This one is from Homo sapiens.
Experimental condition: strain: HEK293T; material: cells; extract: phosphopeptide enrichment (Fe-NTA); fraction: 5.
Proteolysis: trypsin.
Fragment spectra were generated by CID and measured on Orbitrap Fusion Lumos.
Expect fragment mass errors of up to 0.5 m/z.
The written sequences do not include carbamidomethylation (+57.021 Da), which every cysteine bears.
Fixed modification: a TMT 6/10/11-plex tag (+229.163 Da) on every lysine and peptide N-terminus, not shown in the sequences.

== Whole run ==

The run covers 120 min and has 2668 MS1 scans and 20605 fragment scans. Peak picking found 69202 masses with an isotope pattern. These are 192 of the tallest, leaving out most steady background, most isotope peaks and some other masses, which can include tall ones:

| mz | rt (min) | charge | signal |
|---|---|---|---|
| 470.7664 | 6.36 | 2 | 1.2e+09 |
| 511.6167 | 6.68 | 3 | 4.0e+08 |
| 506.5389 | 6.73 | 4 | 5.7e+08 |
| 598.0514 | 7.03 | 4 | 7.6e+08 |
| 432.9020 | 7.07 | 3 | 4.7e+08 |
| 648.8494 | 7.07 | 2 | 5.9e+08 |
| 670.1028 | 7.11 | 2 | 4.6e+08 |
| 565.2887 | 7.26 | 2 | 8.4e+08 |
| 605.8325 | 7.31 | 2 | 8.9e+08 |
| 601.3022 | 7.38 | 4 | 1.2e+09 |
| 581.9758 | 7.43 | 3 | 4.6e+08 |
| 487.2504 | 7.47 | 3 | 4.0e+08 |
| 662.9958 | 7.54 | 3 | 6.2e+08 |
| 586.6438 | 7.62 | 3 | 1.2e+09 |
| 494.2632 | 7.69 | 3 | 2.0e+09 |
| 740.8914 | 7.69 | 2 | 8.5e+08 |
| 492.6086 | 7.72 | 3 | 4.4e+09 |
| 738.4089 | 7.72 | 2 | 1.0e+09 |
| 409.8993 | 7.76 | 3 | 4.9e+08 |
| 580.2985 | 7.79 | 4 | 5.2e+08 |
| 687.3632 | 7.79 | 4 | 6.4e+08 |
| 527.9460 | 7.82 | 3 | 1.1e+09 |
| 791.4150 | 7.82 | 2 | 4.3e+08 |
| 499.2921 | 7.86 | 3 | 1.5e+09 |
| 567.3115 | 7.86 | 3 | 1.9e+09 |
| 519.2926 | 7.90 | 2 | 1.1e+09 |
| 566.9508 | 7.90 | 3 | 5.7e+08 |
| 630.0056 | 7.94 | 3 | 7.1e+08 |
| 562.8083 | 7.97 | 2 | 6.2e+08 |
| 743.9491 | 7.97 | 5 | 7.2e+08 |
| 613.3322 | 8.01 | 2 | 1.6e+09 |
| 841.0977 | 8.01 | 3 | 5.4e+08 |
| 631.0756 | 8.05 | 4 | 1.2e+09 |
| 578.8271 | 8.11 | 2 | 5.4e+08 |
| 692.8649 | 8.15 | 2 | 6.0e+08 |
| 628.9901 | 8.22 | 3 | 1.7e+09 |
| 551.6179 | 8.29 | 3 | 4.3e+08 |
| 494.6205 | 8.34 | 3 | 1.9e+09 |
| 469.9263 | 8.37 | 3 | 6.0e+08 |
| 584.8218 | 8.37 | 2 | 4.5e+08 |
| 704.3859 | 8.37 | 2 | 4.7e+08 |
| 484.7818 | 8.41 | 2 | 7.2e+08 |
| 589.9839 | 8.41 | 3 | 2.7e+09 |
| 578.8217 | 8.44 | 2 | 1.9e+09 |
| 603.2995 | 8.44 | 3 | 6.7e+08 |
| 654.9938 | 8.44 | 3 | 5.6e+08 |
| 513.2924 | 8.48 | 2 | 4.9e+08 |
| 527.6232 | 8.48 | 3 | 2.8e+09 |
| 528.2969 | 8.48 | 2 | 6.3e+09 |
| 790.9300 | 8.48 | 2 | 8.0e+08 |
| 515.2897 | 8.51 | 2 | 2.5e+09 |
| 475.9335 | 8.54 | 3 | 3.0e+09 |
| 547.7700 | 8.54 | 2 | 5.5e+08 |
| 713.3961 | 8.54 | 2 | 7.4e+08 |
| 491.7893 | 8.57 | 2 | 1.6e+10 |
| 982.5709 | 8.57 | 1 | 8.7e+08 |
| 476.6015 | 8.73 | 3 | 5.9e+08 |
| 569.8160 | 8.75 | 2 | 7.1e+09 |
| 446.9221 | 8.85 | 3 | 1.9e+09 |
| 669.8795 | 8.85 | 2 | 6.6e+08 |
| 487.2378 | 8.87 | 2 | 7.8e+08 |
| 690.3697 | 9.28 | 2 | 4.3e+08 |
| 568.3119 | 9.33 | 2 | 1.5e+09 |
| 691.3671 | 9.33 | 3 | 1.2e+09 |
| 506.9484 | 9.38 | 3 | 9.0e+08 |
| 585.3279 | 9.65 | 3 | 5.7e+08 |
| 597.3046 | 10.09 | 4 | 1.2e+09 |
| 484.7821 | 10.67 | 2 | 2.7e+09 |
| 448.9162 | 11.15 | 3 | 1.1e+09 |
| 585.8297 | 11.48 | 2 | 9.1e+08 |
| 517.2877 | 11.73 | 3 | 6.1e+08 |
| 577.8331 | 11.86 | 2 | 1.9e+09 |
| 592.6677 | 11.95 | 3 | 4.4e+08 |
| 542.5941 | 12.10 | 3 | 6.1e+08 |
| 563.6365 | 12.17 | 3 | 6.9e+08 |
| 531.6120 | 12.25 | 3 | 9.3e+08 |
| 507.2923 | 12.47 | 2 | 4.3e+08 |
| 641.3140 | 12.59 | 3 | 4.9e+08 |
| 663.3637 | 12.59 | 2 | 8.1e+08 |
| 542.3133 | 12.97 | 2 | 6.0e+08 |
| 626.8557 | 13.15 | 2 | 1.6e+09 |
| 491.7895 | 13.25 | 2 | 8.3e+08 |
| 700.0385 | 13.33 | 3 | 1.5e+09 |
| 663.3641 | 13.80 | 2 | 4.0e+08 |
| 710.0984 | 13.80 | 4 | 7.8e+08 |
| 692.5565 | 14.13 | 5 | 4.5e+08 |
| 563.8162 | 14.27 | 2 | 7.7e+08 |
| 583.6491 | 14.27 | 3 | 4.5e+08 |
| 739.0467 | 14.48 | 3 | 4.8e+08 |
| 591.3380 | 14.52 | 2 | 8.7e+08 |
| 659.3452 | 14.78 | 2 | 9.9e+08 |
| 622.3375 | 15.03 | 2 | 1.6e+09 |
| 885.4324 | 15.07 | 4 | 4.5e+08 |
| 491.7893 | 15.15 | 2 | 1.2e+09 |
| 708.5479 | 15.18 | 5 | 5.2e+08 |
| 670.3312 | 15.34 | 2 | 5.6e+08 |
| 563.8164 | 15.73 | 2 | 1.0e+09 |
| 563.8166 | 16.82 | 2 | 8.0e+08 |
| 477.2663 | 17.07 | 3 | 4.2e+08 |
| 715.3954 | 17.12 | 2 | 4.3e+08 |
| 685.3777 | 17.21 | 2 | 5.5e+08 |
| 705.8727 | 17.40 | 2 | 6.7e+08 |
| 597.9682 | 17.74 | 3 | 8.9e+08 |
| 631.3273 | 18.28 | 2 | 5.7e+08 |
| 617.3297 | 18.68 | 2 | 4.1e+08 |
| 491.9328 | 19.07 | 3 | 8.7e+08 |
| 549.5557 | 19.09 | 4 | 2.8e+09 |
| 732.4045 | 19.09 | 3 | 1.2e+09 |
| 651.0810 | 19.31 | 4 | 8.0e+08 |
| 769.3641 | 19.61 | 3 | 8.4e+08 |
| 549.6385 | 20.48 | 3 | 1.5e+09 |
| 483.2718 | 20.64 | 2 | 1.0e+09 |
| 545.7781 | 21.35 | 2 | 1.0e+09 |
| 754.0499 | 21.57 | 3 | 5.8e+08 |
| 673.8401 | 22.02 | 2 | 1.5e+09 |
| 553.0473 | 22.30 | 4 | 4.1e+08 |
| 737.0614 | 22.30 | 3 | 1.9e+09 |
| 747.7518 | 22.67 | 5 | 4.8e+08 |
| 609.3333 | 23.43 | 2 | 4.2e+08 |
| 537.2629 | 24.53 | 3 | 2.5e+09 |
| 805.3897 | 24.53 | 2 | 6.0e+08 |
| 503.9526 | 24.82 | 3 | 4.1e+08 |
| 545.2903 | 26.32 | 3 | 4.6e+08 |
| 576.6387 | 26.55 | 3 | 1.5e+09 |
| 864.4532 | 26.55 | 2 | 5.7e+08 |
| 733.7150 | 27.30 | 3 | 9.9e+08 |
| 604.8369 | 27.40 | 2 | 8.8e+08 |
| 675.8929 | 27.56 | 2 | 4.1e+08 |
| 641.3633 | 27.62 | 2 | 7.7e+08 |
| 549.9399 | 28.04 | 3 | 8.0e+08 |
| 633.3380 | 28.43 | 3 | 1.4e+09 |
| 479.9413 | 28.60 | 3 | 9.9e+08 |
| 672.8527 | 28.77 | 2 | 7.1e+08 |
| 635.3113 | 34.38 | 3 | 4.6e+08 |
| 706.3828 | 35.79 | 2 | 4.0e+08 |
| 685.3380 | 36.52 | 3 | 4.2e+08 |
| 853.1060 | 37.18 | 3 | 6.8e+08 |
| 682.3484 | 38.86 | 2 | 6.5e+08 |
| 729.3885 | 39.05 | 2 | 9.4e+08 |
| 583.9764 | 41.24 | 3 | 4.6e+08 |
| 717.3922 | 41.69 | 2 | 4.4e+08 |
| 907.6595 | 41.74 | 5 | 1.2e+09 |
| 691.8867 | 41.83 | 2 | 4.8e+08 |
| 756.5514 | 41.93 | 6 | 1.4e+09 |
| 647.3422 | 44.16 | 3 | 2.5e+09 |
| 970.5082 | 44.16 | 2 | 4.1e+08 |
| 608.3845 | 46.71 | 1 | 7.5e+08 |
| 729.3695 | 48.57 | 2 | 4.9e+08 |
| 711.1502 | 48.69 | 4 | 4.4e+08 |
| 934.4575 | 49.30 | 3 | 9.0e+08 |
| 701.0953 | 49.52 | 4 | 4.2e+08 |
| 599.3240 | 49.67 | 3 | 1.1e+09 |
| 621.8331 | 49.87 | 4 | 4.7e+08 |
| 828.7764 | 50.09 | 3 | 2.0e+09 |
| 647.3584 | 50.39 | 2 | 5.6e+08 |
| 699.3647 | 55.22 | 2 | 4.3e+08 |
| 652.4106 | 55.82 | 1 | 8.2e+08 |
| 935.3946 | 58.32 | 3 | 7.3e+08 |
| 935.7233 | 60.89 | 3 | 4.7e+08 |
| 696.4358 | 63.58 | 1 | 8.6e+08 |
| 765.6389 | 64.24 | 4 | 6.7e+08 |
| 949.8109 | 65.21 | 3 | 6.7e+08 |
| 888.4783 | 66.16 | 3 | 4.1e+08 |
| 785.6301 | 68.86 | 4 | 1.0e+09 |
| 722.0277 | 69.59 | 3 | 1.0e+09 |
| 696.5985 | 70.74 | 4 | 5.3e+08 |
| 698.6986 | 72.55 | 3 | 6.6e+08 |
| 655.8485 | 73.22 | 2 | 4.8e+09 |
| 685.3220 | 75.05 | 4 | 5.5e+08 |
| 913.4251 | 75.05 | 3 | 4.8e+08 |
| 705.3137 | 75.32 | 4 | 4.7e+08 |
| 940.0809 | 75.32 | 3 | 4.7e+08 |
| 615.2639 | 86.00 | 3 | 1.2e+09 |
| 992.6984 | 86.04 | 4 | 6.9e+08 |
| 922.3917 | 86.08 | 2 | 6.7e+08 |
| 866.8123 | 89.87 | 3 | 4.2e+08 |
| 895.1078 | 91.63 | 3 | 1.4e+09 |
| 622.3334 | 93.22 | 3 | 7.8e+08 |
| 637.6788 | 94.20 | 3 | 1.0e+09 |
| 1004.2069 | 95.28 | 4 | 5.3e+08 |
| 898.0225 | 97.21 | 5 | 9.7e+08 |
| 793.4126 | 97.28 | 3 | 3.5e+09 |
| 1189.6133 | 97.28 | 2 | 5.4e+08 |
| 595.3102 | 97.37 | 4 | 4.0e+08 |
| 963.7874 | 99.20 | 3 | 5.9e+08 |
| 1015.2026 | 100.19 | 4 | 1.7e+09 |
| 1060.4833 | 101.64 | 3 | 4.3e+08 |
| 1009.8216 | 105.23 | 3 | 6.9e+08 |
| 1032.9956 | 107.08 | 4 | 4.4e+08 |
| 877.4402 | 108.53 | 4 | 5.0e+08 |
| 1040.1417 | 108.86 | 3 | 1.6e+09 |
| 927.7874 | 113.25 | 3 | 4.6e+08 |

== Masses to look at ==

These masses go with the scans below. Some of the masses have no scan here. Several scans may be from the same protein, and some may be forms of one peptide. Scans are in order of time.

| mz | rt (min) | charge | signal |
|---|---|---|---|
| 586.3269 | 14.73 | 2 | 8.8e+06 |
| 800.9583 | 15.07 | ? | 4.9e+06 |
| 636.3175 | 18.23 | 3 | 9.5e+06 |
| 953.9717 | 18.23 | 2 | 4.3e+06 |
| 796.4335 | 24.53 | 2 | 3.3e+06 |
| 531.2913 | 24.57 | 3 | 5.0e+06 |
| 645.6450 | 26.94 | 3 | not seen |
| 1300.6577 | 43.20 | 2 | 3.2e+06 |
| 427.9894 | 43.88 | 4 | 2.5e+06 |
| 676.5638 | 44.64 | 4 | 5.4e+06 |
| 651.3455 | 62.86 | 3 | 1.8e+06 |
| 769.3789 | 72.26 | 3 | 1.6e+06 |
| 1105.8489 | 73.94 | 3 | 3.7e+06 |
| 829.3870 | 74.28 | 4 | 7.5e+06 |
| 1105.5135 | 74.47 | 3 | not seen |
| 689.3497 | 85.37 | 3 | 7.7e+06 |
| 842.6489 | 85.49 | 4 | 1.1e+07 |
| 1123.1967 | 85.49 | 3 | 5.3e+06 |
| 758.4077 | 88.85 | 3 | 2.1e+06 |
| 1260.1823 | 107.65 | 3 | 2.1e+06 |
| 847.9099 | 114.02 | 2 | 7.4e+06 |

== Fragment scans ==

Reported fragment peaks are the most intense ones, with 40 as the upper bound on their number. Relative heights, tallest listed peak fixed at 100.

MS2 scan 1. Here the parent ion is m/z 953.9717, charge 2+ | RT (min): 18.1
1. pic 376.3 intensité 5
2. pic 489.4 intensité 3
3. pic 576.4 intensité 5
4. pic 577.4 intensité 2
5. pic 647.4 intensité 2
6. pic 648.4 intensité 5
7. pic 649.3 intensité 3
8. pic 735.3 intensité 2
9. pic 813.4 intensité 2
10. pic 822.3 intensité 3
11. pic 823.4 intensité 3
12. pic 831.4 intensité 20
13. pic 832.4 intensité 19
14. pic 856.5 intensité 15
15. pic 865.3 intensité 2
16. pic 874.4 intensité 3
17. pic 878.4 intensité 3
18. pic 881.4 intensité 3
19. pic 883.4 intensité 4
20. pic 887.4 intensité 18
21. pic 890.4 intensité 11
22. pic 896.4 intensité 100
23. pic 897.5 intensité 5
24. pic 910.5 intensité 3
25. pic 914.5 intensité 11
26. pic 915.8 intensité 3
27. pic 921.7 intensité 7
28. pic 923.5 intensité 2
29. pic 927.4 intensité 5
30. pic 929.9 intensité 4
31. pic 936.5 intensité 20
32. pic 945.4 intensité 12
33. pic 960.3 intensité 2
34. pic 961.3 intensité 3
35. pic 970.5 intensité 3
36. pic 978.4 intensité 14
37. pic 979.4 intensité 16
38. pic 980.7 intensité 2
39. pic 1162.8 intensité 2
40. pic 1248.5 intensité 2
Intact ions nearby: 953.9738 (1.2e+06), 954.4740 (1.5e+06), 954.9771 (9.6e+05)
Annotation: 376.3 -> y1, 489.4 -> y2, 576.4 -> y3, 647.4 -> y4, 831.4 -> y6, 648.4 -> b4, 735.3 -> b5, 822.3 -> b6, 813.4 -> y6-18, 978.4 -> b8-98, 881.4 -> a7, 577.4 -> y3+i, 649.3 -> b4+i
Top candidate: TTSESSSS(+79.97)PSASLK
Confidence: good
Not ruled out: TTSESSS(+79.97)SPSASLK [speculative]
The fragments leave the site open.

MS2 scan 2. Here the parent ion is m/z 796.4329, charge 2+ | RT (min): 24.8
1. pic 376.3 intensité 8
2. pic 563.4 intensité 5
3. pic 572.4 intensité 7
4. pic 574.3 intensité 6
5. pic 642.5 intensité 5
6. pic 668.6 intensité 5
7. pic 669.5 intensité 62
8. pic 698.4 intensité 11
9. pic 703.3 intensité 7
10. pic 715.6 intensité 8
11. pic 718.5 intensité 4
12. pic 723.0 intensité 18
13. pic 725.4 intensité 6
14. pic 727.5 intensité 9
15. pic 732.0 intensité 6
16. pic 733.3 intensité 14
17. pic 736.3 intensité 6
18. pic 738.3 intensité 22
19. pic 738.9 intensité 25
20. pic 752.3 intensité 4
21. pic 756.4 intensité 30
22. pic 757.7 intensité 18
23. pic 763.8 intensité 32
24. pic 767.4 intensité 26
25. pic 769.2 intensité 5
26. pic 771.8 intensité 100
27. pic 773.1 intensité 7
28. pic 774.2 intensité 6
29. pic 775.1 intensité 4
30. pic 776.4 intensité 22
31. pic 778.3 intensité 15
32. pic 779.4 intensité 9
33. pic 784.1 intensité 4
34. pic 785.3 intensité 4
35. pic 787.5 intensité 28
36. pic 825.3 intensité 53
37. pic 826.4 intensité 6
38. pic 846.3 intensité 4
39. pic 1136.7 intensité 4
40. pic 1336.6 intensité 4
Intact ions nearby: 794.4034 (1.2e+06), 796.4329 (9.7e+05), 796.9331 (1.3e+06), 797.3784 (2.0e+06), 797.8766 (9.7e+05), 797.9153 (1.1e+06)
Annotation: 376.3 -> y1, 572.4 -> y3, 669.5 -> y4, 642.5 -> b4, 756.4 -> b5, 1136.7 -> y9-98, 825.3 -> b6-98, 738.3 -> b5-18 or y5-98, 787.5 -> p-18^2, 826.4 -> b6-98+i
Top candidate: QGLNNS(+79.97)PPVK
Confidence: firm
Not ruled out: nothing close

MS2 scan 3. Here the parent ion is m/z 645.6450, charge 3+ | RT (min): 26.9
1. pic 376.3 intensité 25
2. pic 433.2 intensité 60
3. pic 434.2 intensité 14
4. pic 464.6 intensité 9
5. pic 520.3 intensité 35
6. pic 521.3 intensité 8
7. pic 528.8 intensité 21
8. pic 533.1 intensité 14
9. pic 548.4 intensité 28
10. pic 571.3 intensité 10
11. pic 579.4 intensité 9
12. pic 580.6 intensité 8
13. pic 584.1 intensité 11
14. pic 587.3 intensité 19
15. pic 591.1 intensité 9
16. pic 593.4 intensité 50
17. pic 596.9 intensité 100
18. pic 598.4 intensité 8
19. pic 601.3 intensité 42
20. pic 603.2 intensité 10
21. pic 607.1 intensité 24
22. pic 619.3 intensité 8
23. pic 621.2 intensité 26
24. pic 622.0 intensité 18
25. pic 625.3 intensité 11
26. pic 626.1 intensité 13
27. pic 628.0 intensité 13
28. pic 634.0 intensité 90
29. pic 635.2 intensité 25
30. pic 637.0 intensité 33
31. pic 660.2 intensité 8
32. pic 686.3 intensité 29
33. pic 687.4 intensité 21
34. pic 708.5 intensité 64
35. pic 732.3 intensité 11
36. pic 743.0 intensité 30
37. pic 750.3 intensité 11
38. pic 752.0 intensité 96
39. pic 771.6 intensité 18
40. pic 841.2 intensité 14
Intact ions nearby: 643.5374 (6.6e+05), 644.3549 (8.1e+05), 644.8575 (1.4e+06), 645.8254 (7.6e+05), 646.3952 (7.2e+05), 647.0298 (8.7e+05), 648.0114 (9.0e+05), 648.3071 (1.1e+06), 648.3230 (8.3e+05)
Annotation: 376.3 -> y1, 433.2 -> y2, 520.3 -> y3, 750.3 -> y5, 596.9 -> y9^2, 625.3 -> y10^2, 587.3 -> b3, 686.3 -> b4, 464.6 -> b7^2, 528.8 -> b8^2, 593.4 -> b9^2, 708.5 -> b11^2, 752.0 -> b12^2, 743.0 -> b12-18^2, 732.3 -> y12^2 or y5-18, 434.2 -> y2+i, 521.3 -> y3+i
Top candidate: IEDVGS(-18.01)DEEDDSGK
Confidence: fair
Not ruled out: IEDVGSD(-18.01)EEDDSGK [speculative]; IEDVGSDE(-18.01)EDDSGK [speculative]
The fragments leave the site open.

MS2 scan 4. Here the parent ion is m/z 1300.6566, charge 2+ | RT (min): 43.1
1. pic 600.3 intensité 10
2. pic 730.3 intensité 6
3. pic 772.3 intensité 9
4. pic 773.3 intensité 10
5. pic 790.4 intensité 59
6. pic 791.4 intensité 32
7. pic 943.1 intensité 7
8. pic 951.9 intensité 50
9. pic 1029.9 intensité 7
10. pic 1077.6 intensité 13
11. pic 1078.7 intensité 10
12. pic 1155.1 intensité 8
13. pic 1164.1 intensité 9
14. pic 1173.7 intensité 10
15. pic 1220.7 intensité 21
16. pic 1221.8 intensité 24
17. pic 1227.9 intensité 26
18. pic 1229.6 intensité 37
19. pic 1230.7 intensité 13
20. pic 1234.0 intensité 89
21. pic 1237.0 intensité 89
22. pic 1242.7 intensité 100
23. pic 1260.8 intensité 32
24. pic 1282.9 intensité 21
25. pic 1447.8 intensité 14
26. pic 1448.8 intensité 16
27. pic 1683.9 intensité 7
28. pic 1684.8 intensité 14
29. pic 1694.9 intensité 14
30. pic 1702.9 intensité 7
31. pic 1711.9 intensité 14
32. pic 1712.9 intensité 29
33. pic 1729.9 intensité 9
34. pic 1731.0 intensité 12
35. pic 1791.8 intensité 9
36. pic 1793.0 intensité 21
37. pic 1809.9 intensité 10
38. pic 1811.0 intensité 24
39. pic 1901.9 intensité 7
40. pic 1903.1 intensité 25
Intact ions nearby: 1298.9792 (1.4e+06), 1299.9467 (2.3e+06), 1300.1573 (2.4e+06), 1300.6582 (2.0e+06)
Annotation: 790.4 -> y8, 1077.6 -> y11, 1447.8 -> y15, 1901.9 -> y19, 951.9 -> y19^2, 1809.9 -> b15, 772.3 -> y8-18, 773.3 -> y8-17, 1029.9 -> y21-98^2, 600.3 -> b4-98, 1711.9 -> b15-98, 1791.8 -> b15-18, 1164.1 -> b22-98^2, 1221.8 -> a9, 791.4 -> y8+i
Top candidate: TLSS(+79.97)PSNRPSGETSVPPPPAVGR picked at isotope +1
Confidence: fair
Not ruled out: TLSSPS(+79.97)NRPSGETSVPPPPAVGR picked at isotope +1 [speculative]; TLS(+79.97)SPSNRPSGETSVPPPPAVGR picked at isotope +1 [speculative]
The fragments leave the site open.

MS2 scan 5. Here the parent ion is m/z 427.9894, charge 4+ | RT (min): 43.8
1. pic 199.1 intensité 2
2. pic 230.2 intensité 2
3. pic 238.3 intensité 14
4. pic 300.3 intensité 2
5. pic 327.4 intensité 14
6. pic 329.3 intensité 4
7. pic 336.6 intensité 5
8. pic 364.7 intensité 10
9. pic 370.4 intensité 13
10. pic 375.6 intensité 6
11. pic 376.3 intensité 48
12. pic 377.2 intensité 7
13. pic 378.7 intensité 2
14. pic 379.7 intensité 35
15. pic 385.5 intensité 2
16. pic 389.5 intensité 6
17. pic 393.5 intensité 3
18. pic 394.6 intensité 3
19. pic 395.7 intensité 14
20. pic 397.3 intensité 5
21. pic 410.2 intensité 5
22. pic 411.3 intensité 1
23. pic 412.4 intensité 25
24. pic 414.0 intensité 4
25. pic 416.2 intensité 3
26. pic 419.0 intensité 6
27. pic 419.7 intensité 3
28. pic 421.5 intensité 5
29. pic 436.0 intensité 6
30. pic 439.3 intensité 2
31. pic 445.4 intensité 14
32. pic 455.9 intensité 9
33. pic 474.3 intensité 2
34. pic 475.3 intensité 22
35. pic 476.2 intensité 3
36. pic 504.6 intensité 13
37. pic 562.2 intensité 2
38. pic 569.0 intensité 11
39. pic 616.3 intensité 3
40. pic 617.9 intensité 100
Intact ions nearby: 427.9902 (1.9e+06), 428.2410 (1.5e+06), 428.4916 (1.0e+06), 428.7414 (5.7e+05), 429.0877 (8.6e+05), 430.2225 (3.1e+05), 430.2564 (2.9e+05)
Annotation: 376.3 -> y1, 475.3 -> y2, 238.3 -> y2^2, 416.2 -> b2, 364.7 -> b5^2, 421.5 -> b6^2, 617.9 -> b9^2, 412.4 -> b6-18^2, 455.9 -> b7-98^2, 569.0 -> b9-98^2, 504.6 -> b7^2 or b8-98^2, 377.2 -> y1+i, 476.2 -> y2+i
Top candidate: ADVGRLS(+79.97)PEVK
Confidence: firm
Not ruled out: nothing close

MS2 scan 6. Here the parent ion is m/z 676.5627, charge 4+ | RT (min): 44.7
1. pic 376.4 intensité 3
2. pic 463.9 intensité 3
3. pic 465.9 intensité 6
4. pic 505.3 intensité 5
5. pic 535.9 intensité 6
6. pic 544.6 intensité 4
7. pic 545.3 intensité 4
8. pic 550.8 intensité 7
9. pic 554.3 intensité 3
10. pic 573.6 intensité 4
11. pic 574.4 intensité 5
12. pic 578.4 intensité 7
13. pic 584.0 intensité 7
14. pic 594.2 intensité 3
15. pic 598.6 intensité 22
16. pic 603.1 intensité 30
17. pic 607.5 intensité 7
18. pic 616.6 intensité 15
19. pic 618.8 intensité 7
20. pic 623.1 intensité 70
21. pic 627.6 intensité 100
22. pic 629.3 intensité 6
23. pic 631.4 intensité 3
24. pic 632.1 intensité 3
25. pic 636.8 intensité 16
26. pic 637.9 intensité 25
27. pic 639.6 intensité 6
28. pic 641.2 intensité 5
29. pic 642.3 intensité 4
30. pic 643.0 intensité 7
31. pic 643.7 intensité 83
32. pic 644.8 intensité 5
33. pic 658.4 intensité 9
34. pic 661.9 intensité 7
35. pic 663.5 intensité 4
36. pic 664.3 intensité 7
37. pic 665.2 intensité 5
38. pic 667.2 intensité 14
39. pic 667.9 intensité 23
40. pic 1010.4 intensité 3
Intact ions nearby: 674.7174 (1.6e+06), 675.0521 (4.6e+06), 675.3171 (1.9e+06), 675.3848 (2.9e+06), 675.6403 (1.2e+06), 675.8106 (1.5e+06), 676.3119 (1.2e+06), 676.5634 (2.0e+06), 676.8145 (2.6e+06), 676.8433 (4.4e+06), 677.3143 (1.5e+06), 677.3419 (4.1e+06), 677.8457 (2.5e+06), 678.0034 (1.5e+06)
Annotation: no ion series assigned
Top candidate: no peptide assigned

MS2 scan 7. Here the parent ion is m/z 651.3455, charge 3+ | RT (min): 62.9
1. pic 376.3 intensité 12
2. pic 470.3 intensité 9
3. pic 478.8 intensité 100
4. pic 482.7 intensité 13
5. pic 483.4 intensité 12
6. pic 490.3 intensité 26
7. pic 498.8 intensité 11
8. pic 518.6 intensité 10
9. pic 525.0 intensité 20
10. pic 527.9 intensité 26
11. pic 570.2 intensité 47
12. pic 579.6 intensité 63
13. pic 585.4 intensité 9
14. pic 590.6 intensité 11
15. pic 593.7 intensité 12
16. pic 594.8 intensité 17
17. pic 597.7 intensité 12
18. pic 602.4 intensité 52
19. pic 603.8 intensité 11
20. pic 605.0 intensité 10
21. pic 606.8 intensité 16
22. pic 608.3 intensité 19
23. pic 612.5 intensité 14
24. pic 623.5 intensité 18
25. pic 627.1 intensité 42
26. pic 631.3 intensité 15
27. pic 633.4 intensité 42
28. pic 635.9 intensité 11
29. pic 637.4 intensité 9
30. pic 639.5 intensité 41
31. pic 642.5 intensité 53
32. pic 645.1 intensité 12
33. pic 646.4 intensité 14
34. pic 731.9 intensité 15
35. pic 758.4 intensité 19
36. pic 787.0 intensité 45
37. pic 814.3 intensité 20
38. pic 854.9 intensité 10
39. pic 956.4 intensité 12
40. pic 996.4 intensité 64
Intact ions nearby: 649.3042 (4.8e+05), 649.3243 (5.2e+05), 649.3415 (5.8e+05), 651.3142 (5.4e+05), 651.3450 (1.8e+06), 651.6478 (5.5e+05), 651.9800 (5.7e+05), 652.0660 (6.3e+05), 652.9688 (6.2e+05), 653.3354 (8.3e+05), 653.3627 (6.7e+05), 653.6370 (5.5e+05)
Annotation: 376.3 -> y1, 490.3 -> y2, 646.4 -> y4, 956.4 -> y7, 478.8 -> y7^2, 585.4 -> y9^2, 996.4 -> b7, 731.9 -> b12^2, 633.4 -> b11-98^2, 498.8 -> b7^2 or b8-98^2
Top candidate: SGS(+79.97)LENVPNVGVNK
Confidence: fair
Not ruled out: S(+79.97)GSLENVPNVGVNK [speculative]
The fragments leave the site open.

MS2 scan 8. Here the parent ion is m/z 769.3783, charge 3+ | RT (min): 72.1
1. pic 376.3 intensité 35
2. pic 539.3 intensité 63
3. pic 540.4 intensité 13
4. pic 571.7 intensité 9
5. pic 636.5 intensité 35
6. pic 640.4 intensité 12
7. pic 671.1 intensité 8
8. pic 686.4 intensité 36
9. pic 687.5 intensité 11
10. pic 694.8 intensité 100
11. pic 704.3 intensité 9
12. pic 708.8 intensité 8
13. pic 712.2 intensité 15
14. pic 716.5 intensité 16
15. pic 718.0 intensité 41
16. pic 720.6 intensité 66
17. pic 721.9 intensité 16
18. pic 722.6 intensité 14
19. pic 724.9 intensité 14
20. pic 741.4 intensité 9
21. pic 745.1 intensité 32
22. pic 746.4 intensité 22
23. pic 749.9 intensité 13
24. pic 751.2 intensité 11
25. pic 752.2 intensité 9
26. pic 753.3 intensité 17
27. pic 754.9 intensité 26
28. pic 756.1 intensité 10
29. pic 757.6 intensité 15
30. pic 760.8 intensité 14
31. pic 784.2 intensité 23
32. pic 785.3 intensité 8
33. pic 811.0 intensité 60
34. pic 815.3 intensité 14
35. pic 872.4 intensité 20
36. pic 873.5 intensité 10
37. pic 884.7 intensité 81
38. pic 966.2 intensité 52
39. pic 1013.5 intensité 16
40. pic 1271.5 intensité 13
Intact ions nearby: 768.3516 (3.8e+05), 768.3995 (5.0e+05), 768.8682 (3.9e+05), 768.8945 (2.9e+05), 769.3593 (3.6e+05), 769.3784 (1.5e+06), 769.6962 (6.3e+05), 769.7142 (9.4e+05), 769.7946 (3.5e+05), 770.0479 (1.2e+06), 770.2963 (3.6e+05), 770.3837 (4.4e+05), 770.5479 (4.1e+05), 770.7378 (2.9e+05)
Annotation: 376.3 -> y1, 539.3 -> y2, 686.4 -> y3, 815.3 -> y4, 872.4 -> y5, 671.1 -> b4, 784.2 -> b5, 1013.5 -> b7, 571.7 -> b8^2, 1271.5 -> b9, 636.5 -> b9^2, 718.0 -> b10^2, 746.4 -> b11^2, 811.0 -> b12^2, 884.7 -> b13^2, 966.2 -> b14^2, 708.8 -> b10-18^2, 540.4 -> y2+i, 687.5 -> y3+i, 785.3 -> b5+i, 873.5 -> y5+i
Top candidate: NPDDITQEEYGEFYK
Confidence: firm
Not ruled out: nothing close

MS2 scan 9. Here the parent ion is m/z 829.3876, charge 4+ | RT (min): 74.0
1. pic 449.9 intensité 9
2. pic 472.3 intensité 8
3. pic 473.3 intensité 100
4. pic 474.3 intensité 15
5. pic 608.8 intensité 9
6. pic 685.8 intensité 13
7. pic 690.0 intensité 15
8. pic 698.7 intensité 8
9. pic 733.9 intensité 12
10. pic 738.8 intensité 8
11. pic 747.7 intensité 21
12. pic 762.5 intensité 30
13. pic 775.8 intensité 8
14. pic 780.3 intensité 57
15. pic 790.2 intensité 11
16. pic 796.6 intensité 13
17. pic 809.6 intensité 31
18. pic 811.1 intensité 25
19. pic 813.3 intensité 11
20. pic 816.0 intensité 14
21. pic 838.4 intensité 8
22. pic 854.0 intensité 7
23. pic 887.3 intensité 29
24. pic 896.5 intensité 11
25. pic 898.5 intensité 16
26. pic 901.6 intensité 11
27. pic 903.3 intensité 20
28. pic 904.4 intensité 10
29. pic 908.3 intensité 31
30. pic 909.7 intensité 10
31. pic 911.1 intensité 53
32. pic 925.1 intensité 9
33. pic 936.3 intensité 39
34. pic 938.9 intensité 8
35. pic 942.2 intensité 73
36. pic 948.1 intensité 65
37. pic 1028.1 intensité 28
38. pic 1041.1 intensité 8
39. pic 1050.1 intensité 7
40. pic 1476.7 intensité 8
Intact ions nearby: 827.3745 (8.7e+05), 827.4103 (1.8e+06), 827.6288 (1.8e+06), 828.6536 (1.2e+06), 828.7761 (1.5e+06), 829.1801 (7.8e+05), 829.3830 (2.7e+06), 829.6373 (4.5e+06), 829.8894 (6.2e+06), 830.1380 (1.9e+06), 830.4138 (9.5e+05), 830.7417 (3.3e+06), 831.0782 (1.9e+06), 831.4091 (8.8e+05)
Annotation: 473.3 -> y2, 898.5 -> y6, 449.9 -> y6^2, 608.8 -> y9^2, 733.9 -> y11^2, 762.5 -> y12^2, 911.1 -> y15^2, 796.6 -> b13^2, 896.5 -> b15^2, 925.1 -> b16^2, 1050.1 -> b18^2, 1476.7 -> b12-18, 698.7 -> b12-98^2, 887.3 -> b15-18^2, 1041.1 -> b18-18^2, 747.7 -> b13-98^2 or b12^2, 474.3 -> y2+i
Top candidate: TAS(+79.97)ISSS(+79.97)PSEGTPTVGSYGCTPQSLPK
Confidence: speculative
Not ruled out: TASIS(+79.97)SS(+79.97)PSEGTPTVGSYGCTPQSLPK [speculative]; TASISS(+79.97)S(+79.97)PSEGTPTVGSYGCTPQSLPK [speculative]; TASISSS(+79.97)PS(+79.97)EGTPTVGSYGCTPQSLPK [speculative]
The fragments leave the site open.

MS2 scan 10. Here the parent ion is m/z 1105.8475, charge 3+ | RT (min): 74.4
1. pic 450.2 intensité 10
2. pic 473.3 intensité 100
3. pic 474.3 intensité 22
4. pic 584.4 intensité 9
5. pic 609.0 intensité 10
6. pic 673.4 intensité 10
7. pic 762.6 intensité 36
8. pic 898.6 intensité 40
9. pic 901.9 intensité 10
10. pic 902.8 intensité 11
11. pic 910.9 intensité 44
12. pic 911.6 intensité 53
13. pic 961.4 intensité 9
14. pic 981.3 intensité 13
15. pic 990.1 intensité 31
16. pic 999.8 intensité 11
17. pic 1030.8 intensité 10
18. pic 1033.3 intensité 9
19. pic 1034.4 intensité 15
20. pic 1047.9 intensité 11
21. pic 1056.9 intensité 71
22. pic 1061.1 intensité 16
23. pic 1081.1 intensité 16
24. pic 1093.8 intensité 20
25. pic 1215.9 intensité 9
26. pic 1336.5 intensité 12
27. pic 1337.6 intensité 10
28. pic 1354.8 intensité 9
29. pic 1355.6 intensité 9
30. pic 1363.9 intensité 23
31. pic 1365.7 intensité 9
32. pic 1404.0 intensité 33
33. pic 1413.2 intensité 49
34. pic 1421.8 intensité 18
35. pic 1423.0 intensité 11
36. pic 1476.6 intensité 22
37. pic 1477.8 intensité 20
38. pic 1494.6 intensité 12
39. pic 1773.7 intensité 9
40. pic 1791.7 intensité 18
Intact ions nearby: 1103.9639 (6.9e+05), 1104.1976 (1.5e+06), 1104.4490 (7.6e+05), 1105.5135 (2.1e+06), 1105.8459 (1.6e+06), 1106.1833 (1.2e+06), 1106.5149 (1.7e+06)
Annotation: 473.3 -> y2, 673.4 -> y4, 898.6 -> y6, 999.8 -> y7, 609.0 -> y9^2, 762.6 -> y12^2, 910.9 -> y15^2, 961.4 -> y16^2, 990.1 -> y17^2, 1336.5 -> b10, 1494.6 -> b12, 1791.7 -> b15, 1421.8 -> b25^2, 901.9 -> y15-18^2, 584.4 -> b4-18, 1476.6 -> b12-18, 1773.7 -> b15-18, 474.3 -> y2+i, 1337.6 -> b10+i, 1477.8 -> b12-18+i
Top candidate: TASIS(+79.97)SS(+79.97)PSEGTPTVGSYGCTPQSLPK picked at isotope +1
Confidence: speculative
Not ruled out: TAS(+79.97)ISSS(+79.97)PSEGTPTVGSYGCTPQSLPK picked at isotope +1 [speculative]; TASISS(+79.97)S(+79.97)PSEGTPTVGSYGCTPQSLPK picked at isotope +1 [speculative]; TASIS(+79.97)S(+79.97)SPSEGTPTVGSYGCTPQSLPK picked at isotope +1 [speculative]
The fragments leave the site open.

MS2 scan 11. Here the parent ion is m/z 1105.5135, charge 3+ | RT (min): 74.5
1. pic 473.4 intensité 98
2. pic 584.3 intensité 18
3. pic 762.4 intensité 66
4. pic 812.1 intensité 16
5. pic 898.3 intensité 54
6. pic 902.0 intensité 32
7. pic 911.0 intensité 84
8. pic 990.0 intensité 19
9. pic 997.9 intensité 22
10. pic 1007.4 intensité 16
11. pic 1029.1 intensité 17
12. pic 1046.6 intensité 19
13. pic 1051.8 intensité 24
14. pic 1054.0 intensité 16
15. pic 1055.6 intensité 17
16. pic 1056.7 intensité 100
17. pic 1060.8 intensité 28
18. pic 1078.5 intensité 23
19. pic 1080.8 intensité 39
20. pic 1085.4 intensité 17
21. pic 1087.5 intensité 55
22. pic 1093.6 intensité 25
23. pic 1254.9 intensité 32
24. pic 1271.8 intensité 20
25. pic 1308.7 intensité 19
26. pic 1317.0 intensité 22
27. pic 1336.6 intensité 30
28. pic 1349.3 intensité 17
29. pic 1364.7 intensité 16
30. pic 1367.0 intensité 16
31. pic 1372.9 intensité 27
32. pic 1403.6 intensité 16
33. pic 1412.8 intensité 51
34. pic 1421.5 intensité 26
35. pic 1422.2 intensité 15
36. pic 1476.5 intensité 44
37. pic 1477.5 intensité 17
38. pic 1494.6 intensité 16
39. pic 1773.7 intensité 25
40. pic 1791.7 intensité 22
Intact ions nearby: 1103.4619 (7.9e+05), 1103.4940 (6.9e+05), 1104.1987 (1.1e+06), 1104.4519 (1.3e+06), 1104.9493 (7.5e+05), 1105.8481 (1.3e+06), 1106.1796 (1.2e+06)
Annotation: 473.4 -> y2, 898.3 -> y6, 762.4 -> y12^2, 812.1 -> y13^2, 911.0 -> y15^2, 990.0 -> y17^2, 1336.6 -> b10, 1494.6 -> b12, 1791.7 -> b15, 1078.5 -> b19^2, 902.0 -> y15-18^2, 1364.7 -> y24-98^2, 584.3 -> b4-18, 1476.5 -> b12-18, 1773.7 -> b15-18, 1372.9 -> b25-98^2, 1412.8 -> b25-18^2, 1421.5 -> b25^2 or b26-98^2, 1477.5 -> b12-18+i
Top candidate: TASIS(+79.97)SS(+79.97)PSEGTPTVGSYGCTPQSLPK
Confidence: speculative
Not ruled out: TAS(+79.97)ISSS(+79.97)PSEGTPTVGSYGCTPQSLPK [speculative]; TASISS(+79.97)S(+79.97)PSEGTPTVGSYGCTPQSLPK [speculative]; TAS(+79.97)ISS(+79.97)SPSEGTPTVGSYGCTPQSLPK [speculative]
The fragments leave the site open.

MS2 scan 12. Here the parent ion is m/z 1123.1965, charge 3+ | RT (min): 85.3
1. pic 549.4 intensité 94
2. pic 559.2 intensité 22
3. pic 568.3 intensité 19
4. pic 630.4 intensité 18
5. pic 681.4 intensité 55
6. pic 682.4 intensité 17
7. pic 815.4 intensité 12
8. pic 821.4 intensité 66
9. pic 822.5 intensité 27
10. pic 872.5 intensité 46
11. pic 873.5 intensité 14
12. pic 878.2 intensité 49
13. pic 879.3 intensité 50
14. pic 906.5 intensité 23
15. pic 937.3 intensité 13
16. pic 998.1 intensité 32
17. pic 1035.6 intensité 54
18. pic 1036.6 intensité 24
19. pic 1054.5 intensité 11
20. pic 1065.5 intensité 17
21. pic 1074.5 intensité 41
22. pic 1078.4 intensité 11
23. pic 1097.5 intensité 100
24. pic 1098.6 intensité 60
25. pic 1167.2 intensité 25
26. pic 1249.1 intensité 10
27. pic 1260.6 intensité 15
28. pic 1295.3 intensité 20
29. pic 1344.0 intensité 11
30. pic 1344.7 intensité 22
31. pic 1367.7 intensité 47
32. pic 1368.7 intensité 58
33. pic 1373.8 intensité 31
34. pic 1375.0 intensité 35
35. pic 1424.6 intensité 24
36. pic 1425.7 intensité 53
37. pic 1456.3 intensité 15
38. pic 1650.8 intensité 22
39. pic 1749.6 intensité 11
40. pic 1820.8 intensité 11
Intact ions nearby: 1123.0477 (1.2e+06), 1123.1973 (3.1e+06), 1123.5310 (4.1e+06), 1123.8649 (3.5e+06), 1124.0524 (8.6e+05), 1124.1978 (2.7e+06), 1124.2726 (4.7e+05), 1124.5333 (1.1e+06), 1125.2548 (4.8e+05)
Annotation: 559.2 -> y7, 630.4 -> y8, 815.4 -> y11, 872.5 -> y12, 1097.5 -> y15, 549.4 -> y15^2, 998.1 -> y24^2, 1054.5 -> y25^2, 1167.2 -> y28^2, 1344.0 -> y32^2, 568.3 -> b3, 681.4 -> b4, 906.5 -> b7, 1035.6 -> b8, 1260.6 -> b11, 1373.8 -> b12, 1424.6 -> b30-18^2, 1295.3 -> y31^2 or y32-98^2, 682.4 -> b4+i, 873.5 -> y12+i, 1036.6 -> b8+i, 1098.6 -> y15+i
Top candidate: PLQLPGAEGPAIS(+79.97)DGEEGGGEPGAGGGAAGAAGAGR
Confidence: good
Not ruled out: nothing close

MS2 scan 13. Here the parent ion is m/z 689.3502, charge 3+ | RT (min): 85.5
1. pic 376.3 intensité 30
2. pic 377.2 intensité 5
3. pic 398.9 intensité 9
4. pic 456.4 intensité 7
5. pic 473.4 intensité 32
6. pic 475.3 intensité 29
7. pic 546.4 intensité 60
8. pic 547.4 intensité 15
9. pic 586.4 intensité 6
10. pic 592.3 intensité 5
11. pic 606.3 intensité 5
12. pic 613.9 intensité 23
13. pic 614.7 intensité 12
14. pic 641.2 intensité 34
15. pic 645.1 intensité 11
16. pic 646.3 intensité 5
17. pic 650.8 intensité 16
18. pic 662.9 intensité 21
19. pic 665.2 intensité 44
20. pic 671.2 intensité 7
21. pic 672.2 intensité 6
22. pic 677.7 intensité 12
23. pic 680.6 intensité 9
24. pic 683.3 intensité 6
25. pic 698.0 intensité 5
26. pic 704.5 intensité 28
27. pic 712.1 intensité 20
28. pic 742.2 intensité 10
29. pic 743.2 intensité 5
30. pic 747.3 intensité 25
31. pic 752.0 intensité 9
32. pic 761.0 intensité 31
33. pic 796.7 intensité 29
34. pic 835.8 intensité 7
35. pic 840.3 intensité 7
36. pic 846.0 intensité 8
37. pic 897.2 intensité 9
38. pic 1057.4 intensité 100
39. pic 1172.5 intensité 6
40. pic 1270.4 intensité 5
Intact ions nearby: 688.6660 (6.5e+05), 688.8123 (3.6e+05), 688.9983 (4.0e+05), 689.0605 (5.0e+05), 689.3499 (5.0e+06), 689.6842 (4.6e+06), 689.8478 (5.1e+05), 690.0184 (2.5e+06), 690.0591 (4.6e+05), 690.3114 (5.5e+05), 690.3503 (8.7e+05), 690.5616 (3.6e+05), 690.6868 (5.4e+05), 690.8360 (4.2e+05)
Annotation: 376.3 -> y1, 475.3 -> y2, 546.4 -> y3, 398.9 -> y5^2, 456.4 -> y6^2, 613.9 -> y8^2, 671.2 -> y9^2, 835.8 -> y12^2, 840.3 -> b5, 1270.4 -> b8, 704.5 -> b9^2, 761.0 -> b10^2, 846.0 -> b12^2, 742.2 -> b5-98, 1057.4 -> b7-98, 1172.5 -> b8-98, 712.1 -> b10-98^2, 752.0 -> b10-18^2, 747.3 -> b11-98^2, 796.7 -> y5 or b11^2, 377.2 -> y1+i, 547.4 -> y3+i, 743.2 -> b5-98+i
Top candidate: S(+79.97)LTNDWEDHLAVK
Confidence: fair
Not ruled out: SLT(+79.97)NDWEDHLAVK [speculative]
The fragments leave the site open.

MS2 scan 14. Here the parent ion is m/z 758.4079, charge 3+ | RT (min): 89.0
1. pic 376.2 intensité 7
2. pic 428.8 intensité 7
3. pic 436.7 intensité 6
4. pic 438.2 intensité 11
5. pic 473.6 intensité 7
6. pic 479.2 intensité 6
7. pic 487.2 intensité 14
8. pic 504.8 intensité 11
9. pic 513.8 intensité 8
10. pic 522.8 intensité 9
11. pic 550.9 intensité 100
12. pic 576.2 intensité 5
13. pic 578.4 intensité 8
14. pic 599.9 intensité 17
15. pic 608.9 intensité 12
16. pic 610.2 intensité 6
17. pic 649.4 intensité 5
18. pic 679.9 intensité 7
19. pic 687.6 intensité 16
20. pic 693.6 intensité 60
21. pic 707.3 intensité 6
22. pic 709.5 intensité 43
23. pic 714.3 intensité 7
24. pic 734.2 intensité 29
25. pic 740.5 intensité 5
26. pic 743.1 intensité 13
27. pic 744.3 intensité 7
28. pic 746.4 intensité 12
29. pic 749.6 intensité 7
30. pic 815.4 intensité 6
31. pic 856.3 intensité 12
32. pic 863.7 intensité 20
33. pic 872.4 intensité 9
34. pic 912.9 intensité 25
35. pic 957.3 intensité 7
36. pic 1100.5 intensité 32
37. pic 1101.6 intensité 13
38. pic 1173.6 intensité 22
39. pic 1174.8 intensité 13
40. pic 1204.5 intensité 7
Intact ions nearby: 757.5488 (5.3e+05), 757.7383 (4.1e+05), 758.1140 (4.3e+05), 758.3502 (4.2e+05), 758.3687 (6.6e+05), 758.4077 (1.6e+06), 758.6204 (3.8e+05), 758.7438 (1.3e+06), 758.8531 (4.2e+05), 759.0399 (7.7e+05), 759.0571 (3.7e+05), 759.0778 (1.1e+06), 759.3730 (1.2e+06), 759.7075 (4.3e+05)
Annotation: 376.2 -> y1, 649.4 -> y4, 746.4 -> y5, 815.4 -> y6, 872.4 -> y7, 436.7 -> y7^2, 1100.5 -> y9, 550.9 -> y9^2, 709.5 -> y12^2, 743.1 -> b5, 856.3 -> b6, 957.3 -> b7, 522.8 -> b8^2, 1173.6 -> b9, 578.4 -> b9-18^2, 744.3 -> b5+i, 1101.6 -> y9+i
Top candidate: EVDGLLTSEPMGS(-18.01)PVSSK
Confidence: good
Not ruled out: nothing close

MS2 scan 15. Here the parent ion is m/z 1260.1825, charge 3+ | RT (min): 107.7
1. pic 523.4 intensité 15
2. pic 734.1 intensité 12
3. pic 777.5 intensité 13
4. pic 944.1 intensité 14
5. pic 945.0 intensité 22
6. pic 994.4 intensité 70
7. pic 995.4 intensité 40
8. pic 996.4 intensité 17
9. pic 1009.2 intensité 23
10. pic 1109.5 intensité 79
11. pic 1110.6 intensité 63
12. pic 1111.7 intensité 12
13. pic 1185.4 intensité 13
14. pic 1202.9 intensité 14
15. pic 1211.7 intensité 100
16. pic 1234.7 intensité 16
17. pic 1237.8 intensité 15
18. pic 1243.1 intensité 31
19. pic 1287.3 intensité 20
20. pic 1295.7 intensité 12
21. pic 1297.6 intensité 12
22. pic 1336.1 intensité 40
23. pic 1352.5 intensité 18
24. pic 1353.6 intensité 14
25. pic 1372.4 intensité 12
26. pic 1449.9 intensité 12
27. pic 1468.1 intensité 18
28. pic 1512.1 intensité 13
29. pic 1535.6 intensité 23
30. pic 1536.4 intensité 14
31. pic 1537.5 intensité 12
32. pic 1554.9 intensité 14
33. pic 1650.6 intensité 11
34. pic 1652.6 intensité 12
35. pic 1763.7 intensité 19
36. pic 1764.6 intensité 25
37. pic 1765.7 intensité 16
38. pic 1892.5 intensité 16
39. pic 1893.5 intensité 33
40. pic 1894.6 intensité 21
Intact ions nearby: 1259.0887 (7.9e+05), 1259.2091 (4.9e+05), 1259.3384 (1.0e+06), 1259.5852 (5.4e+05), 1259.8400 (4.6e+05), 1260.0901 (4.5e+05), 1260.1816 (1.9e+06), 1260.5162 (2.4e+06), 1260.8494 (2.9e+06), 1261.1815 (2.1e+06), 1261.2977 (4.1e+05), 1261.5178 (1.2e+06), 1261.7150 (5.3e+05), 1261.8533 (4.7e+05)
Annotation: 523.4 -> y2, 994.4 -> y6, 1109.5 -> y7, 1295.7 -> y8, 1352.5 -> y9, 734.1 -> y10^2, 777.5 -> y11^2, 944.1 -> y14^2, 1372.4 -> b10, 1535.6 -> b11, 1650.6 -> b12, 1763.7 -> b13, 1892.5 -> b14, 1449.9 -> b24-98^2, 995.4 -> y6+i, 1110.6 -> y7+i, 1353.6 -> y9+i, 1536.4 -> b11+i, 1764.6 -> b13+i
Top candidate: WEGGDSNS(+79.97)DDYDLESDMSNGWDPNEMFK
Confidence: tentative
Not ruled out: WEGGDS(+79.97)NSDDYDLESDMSNGWDPNEMFK [tentative]
The fragments leave the site open.

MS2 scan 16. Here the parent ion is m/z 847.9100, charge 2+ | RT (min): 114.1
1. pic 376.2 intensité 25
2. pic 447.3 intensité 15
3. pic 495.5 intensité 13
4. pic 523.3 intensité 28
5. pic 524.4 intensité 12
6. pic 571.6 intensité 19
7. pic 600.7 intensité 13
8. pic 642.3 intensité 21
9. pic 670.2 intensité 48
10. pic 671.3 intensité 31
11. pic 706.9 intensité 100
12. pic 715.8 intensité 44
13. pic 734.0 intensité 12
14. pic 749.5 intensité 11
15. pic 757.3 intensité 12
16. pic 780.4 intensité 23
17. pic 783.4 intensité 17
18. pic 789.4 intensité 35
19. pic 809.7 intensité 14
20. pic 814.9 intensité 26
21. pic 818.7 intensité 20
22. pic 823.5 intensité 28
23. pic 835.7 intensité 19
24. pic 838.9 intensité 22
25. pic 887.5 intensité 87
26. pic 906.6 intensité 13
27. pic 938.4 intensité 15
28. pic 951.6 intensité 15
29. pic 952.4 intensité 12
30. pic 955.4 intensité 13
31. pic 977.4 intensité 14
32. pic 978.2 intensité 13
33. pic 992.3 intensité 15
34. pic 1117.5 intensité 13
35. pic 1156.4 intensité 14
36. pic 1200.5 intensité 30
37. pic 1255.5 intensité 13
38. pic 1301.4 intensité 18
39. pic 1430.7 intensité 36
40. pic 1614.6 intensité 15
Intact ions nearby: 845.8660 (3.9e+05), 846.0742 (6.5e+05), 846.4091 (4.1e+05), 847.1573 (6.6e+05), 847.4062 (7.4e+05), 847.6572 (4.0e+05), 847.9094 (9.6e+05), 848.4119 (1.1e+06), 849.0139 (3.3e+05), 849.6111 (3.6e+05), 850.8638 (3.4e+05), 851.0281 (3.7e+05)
Annotation: 642.3 -> y5, 757.3 -> y6, 938.4 -> b6, 1200.5 -> b8, 1301.4 -> b9, 1430.7 -> b10, 376.2 -> y3-18, 955.4 -> b7-98, 838.9 -> p-18^2
Top candidate: LIS(+79.97)SVEDFTEFV
Confidence: tentative
Not ruled out: LISS(+79.97)VEDFTEFV [tentative]
The fragments leave the site open.

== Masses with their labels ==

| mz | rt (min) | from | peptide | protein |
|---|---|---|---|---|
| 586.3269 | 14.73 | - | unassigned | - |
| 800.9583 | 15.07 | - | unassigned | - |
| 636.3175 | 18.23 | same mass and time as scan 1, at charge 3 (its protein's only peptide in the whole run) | TTSESSSS(+79.97)PSASLK (site uncertain) | INTS12 (rests on one peptide) |
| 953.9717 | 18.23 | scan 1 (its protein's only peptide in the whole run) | TTSESSSS(+79.97)PSASLK (site uncertain) | INTS12 (rests on one peptide) |
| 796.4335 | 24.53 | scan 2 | QGLNNS(+79.97)PPVK | TSC2 |
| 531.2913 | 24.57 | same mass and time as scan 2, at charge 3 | QGLNNS(+79.97)PPVK | TSC2 |
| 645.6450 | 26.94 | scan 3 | IEDVGS(-18.01)DEEDDSGK (site uncertain) | HSP90AB1 (or a close relative) |
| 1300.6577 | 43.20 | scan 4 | TLSS(+79.97)PSNRPSGETSVPPPPAVGR picked at isotope +1 (site uncertain) | ATXN2L |
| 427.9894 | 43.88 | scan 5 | ADVGRLS(+79.97)PEVK | TSC2 |
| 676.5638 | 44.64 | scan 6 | unassigned | - |
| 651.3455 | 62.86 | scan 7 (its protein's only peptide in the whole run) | SGS(+79.97)LENVPNVGVNK (site uncertain) | BLVRA (rests on one peptide) |
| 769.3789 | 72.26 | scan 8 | NPDDITQEEYGEFYK | HSP90AB1 |
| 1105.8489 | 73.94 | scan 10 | TASIS(+79.97)SS(+79.97)PSEGTPTVGSYGCTPQSLPK picked at isotope +1 (only a guess) | LARP1, if the peptide is right |
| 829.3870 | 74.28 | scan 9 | TAS(+79.97)ISSS(+79.97)PSEGTPTVGSYGCTPQSLPK (only a guess) | LARP1, if the peptide is right |
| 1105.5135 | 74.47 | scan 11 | TASIS(+79.97)SS(+79.97)PSEGTPTVGSYGCTPQSLPK (only a guess) | LARP1, if the peptide is right |
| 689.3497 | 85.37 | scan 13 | S(+79.97)LTNDWEDHLAVK (site uncertain) | HSP90AB1 (or a close relative) |
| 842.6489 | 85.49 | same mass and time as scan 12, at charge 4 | PLQLPGAEGPAIS(+79.97)DGEEGGGEPGAGGGAAGAAGAGR | LARP1 |
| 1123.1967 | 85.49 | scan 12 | PLQLPGAEGPAIS(+79.97)DGEEGGGEPGAGGGAAGAAGAGR | LARP1 |
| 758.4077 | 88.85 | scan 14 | EVDGLLTSEPMGS(-18.01)PVSSK | ATXN2L |
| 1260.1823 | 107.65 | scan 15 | WEGGDSNS(+79.97)DDYDLESDMSNGWDPNEMFK (site uncertain) | ATXN2L |
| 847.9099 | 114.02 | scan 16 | LIS(+79.97)SVEDFTEFV (site uncertain) | TSC2 |

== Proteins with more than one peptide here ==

- Scans 2, 5 and 16: 3 peptides of Tuberin (TSC2, P49815). These scans cover residues 955-964, 1405-1415 and 1796-1807 of its 1807 residues.
- Scans 3, 8 and 13: 3 peptides of Heat shock protein HSP 90-beta (HSP90AB1, P08238). These scans cover residues 250-263 and 292-319 of its 724 residues. 2 of the peptides could also come from a close relative.
- Scans 4, 14 and 15: 3 peptides of Ataxin-2-like protein (ATXN2L, Q8WWM7). These scans cover residues 231-258, 421-443 and 582-599 of its 1075 residues.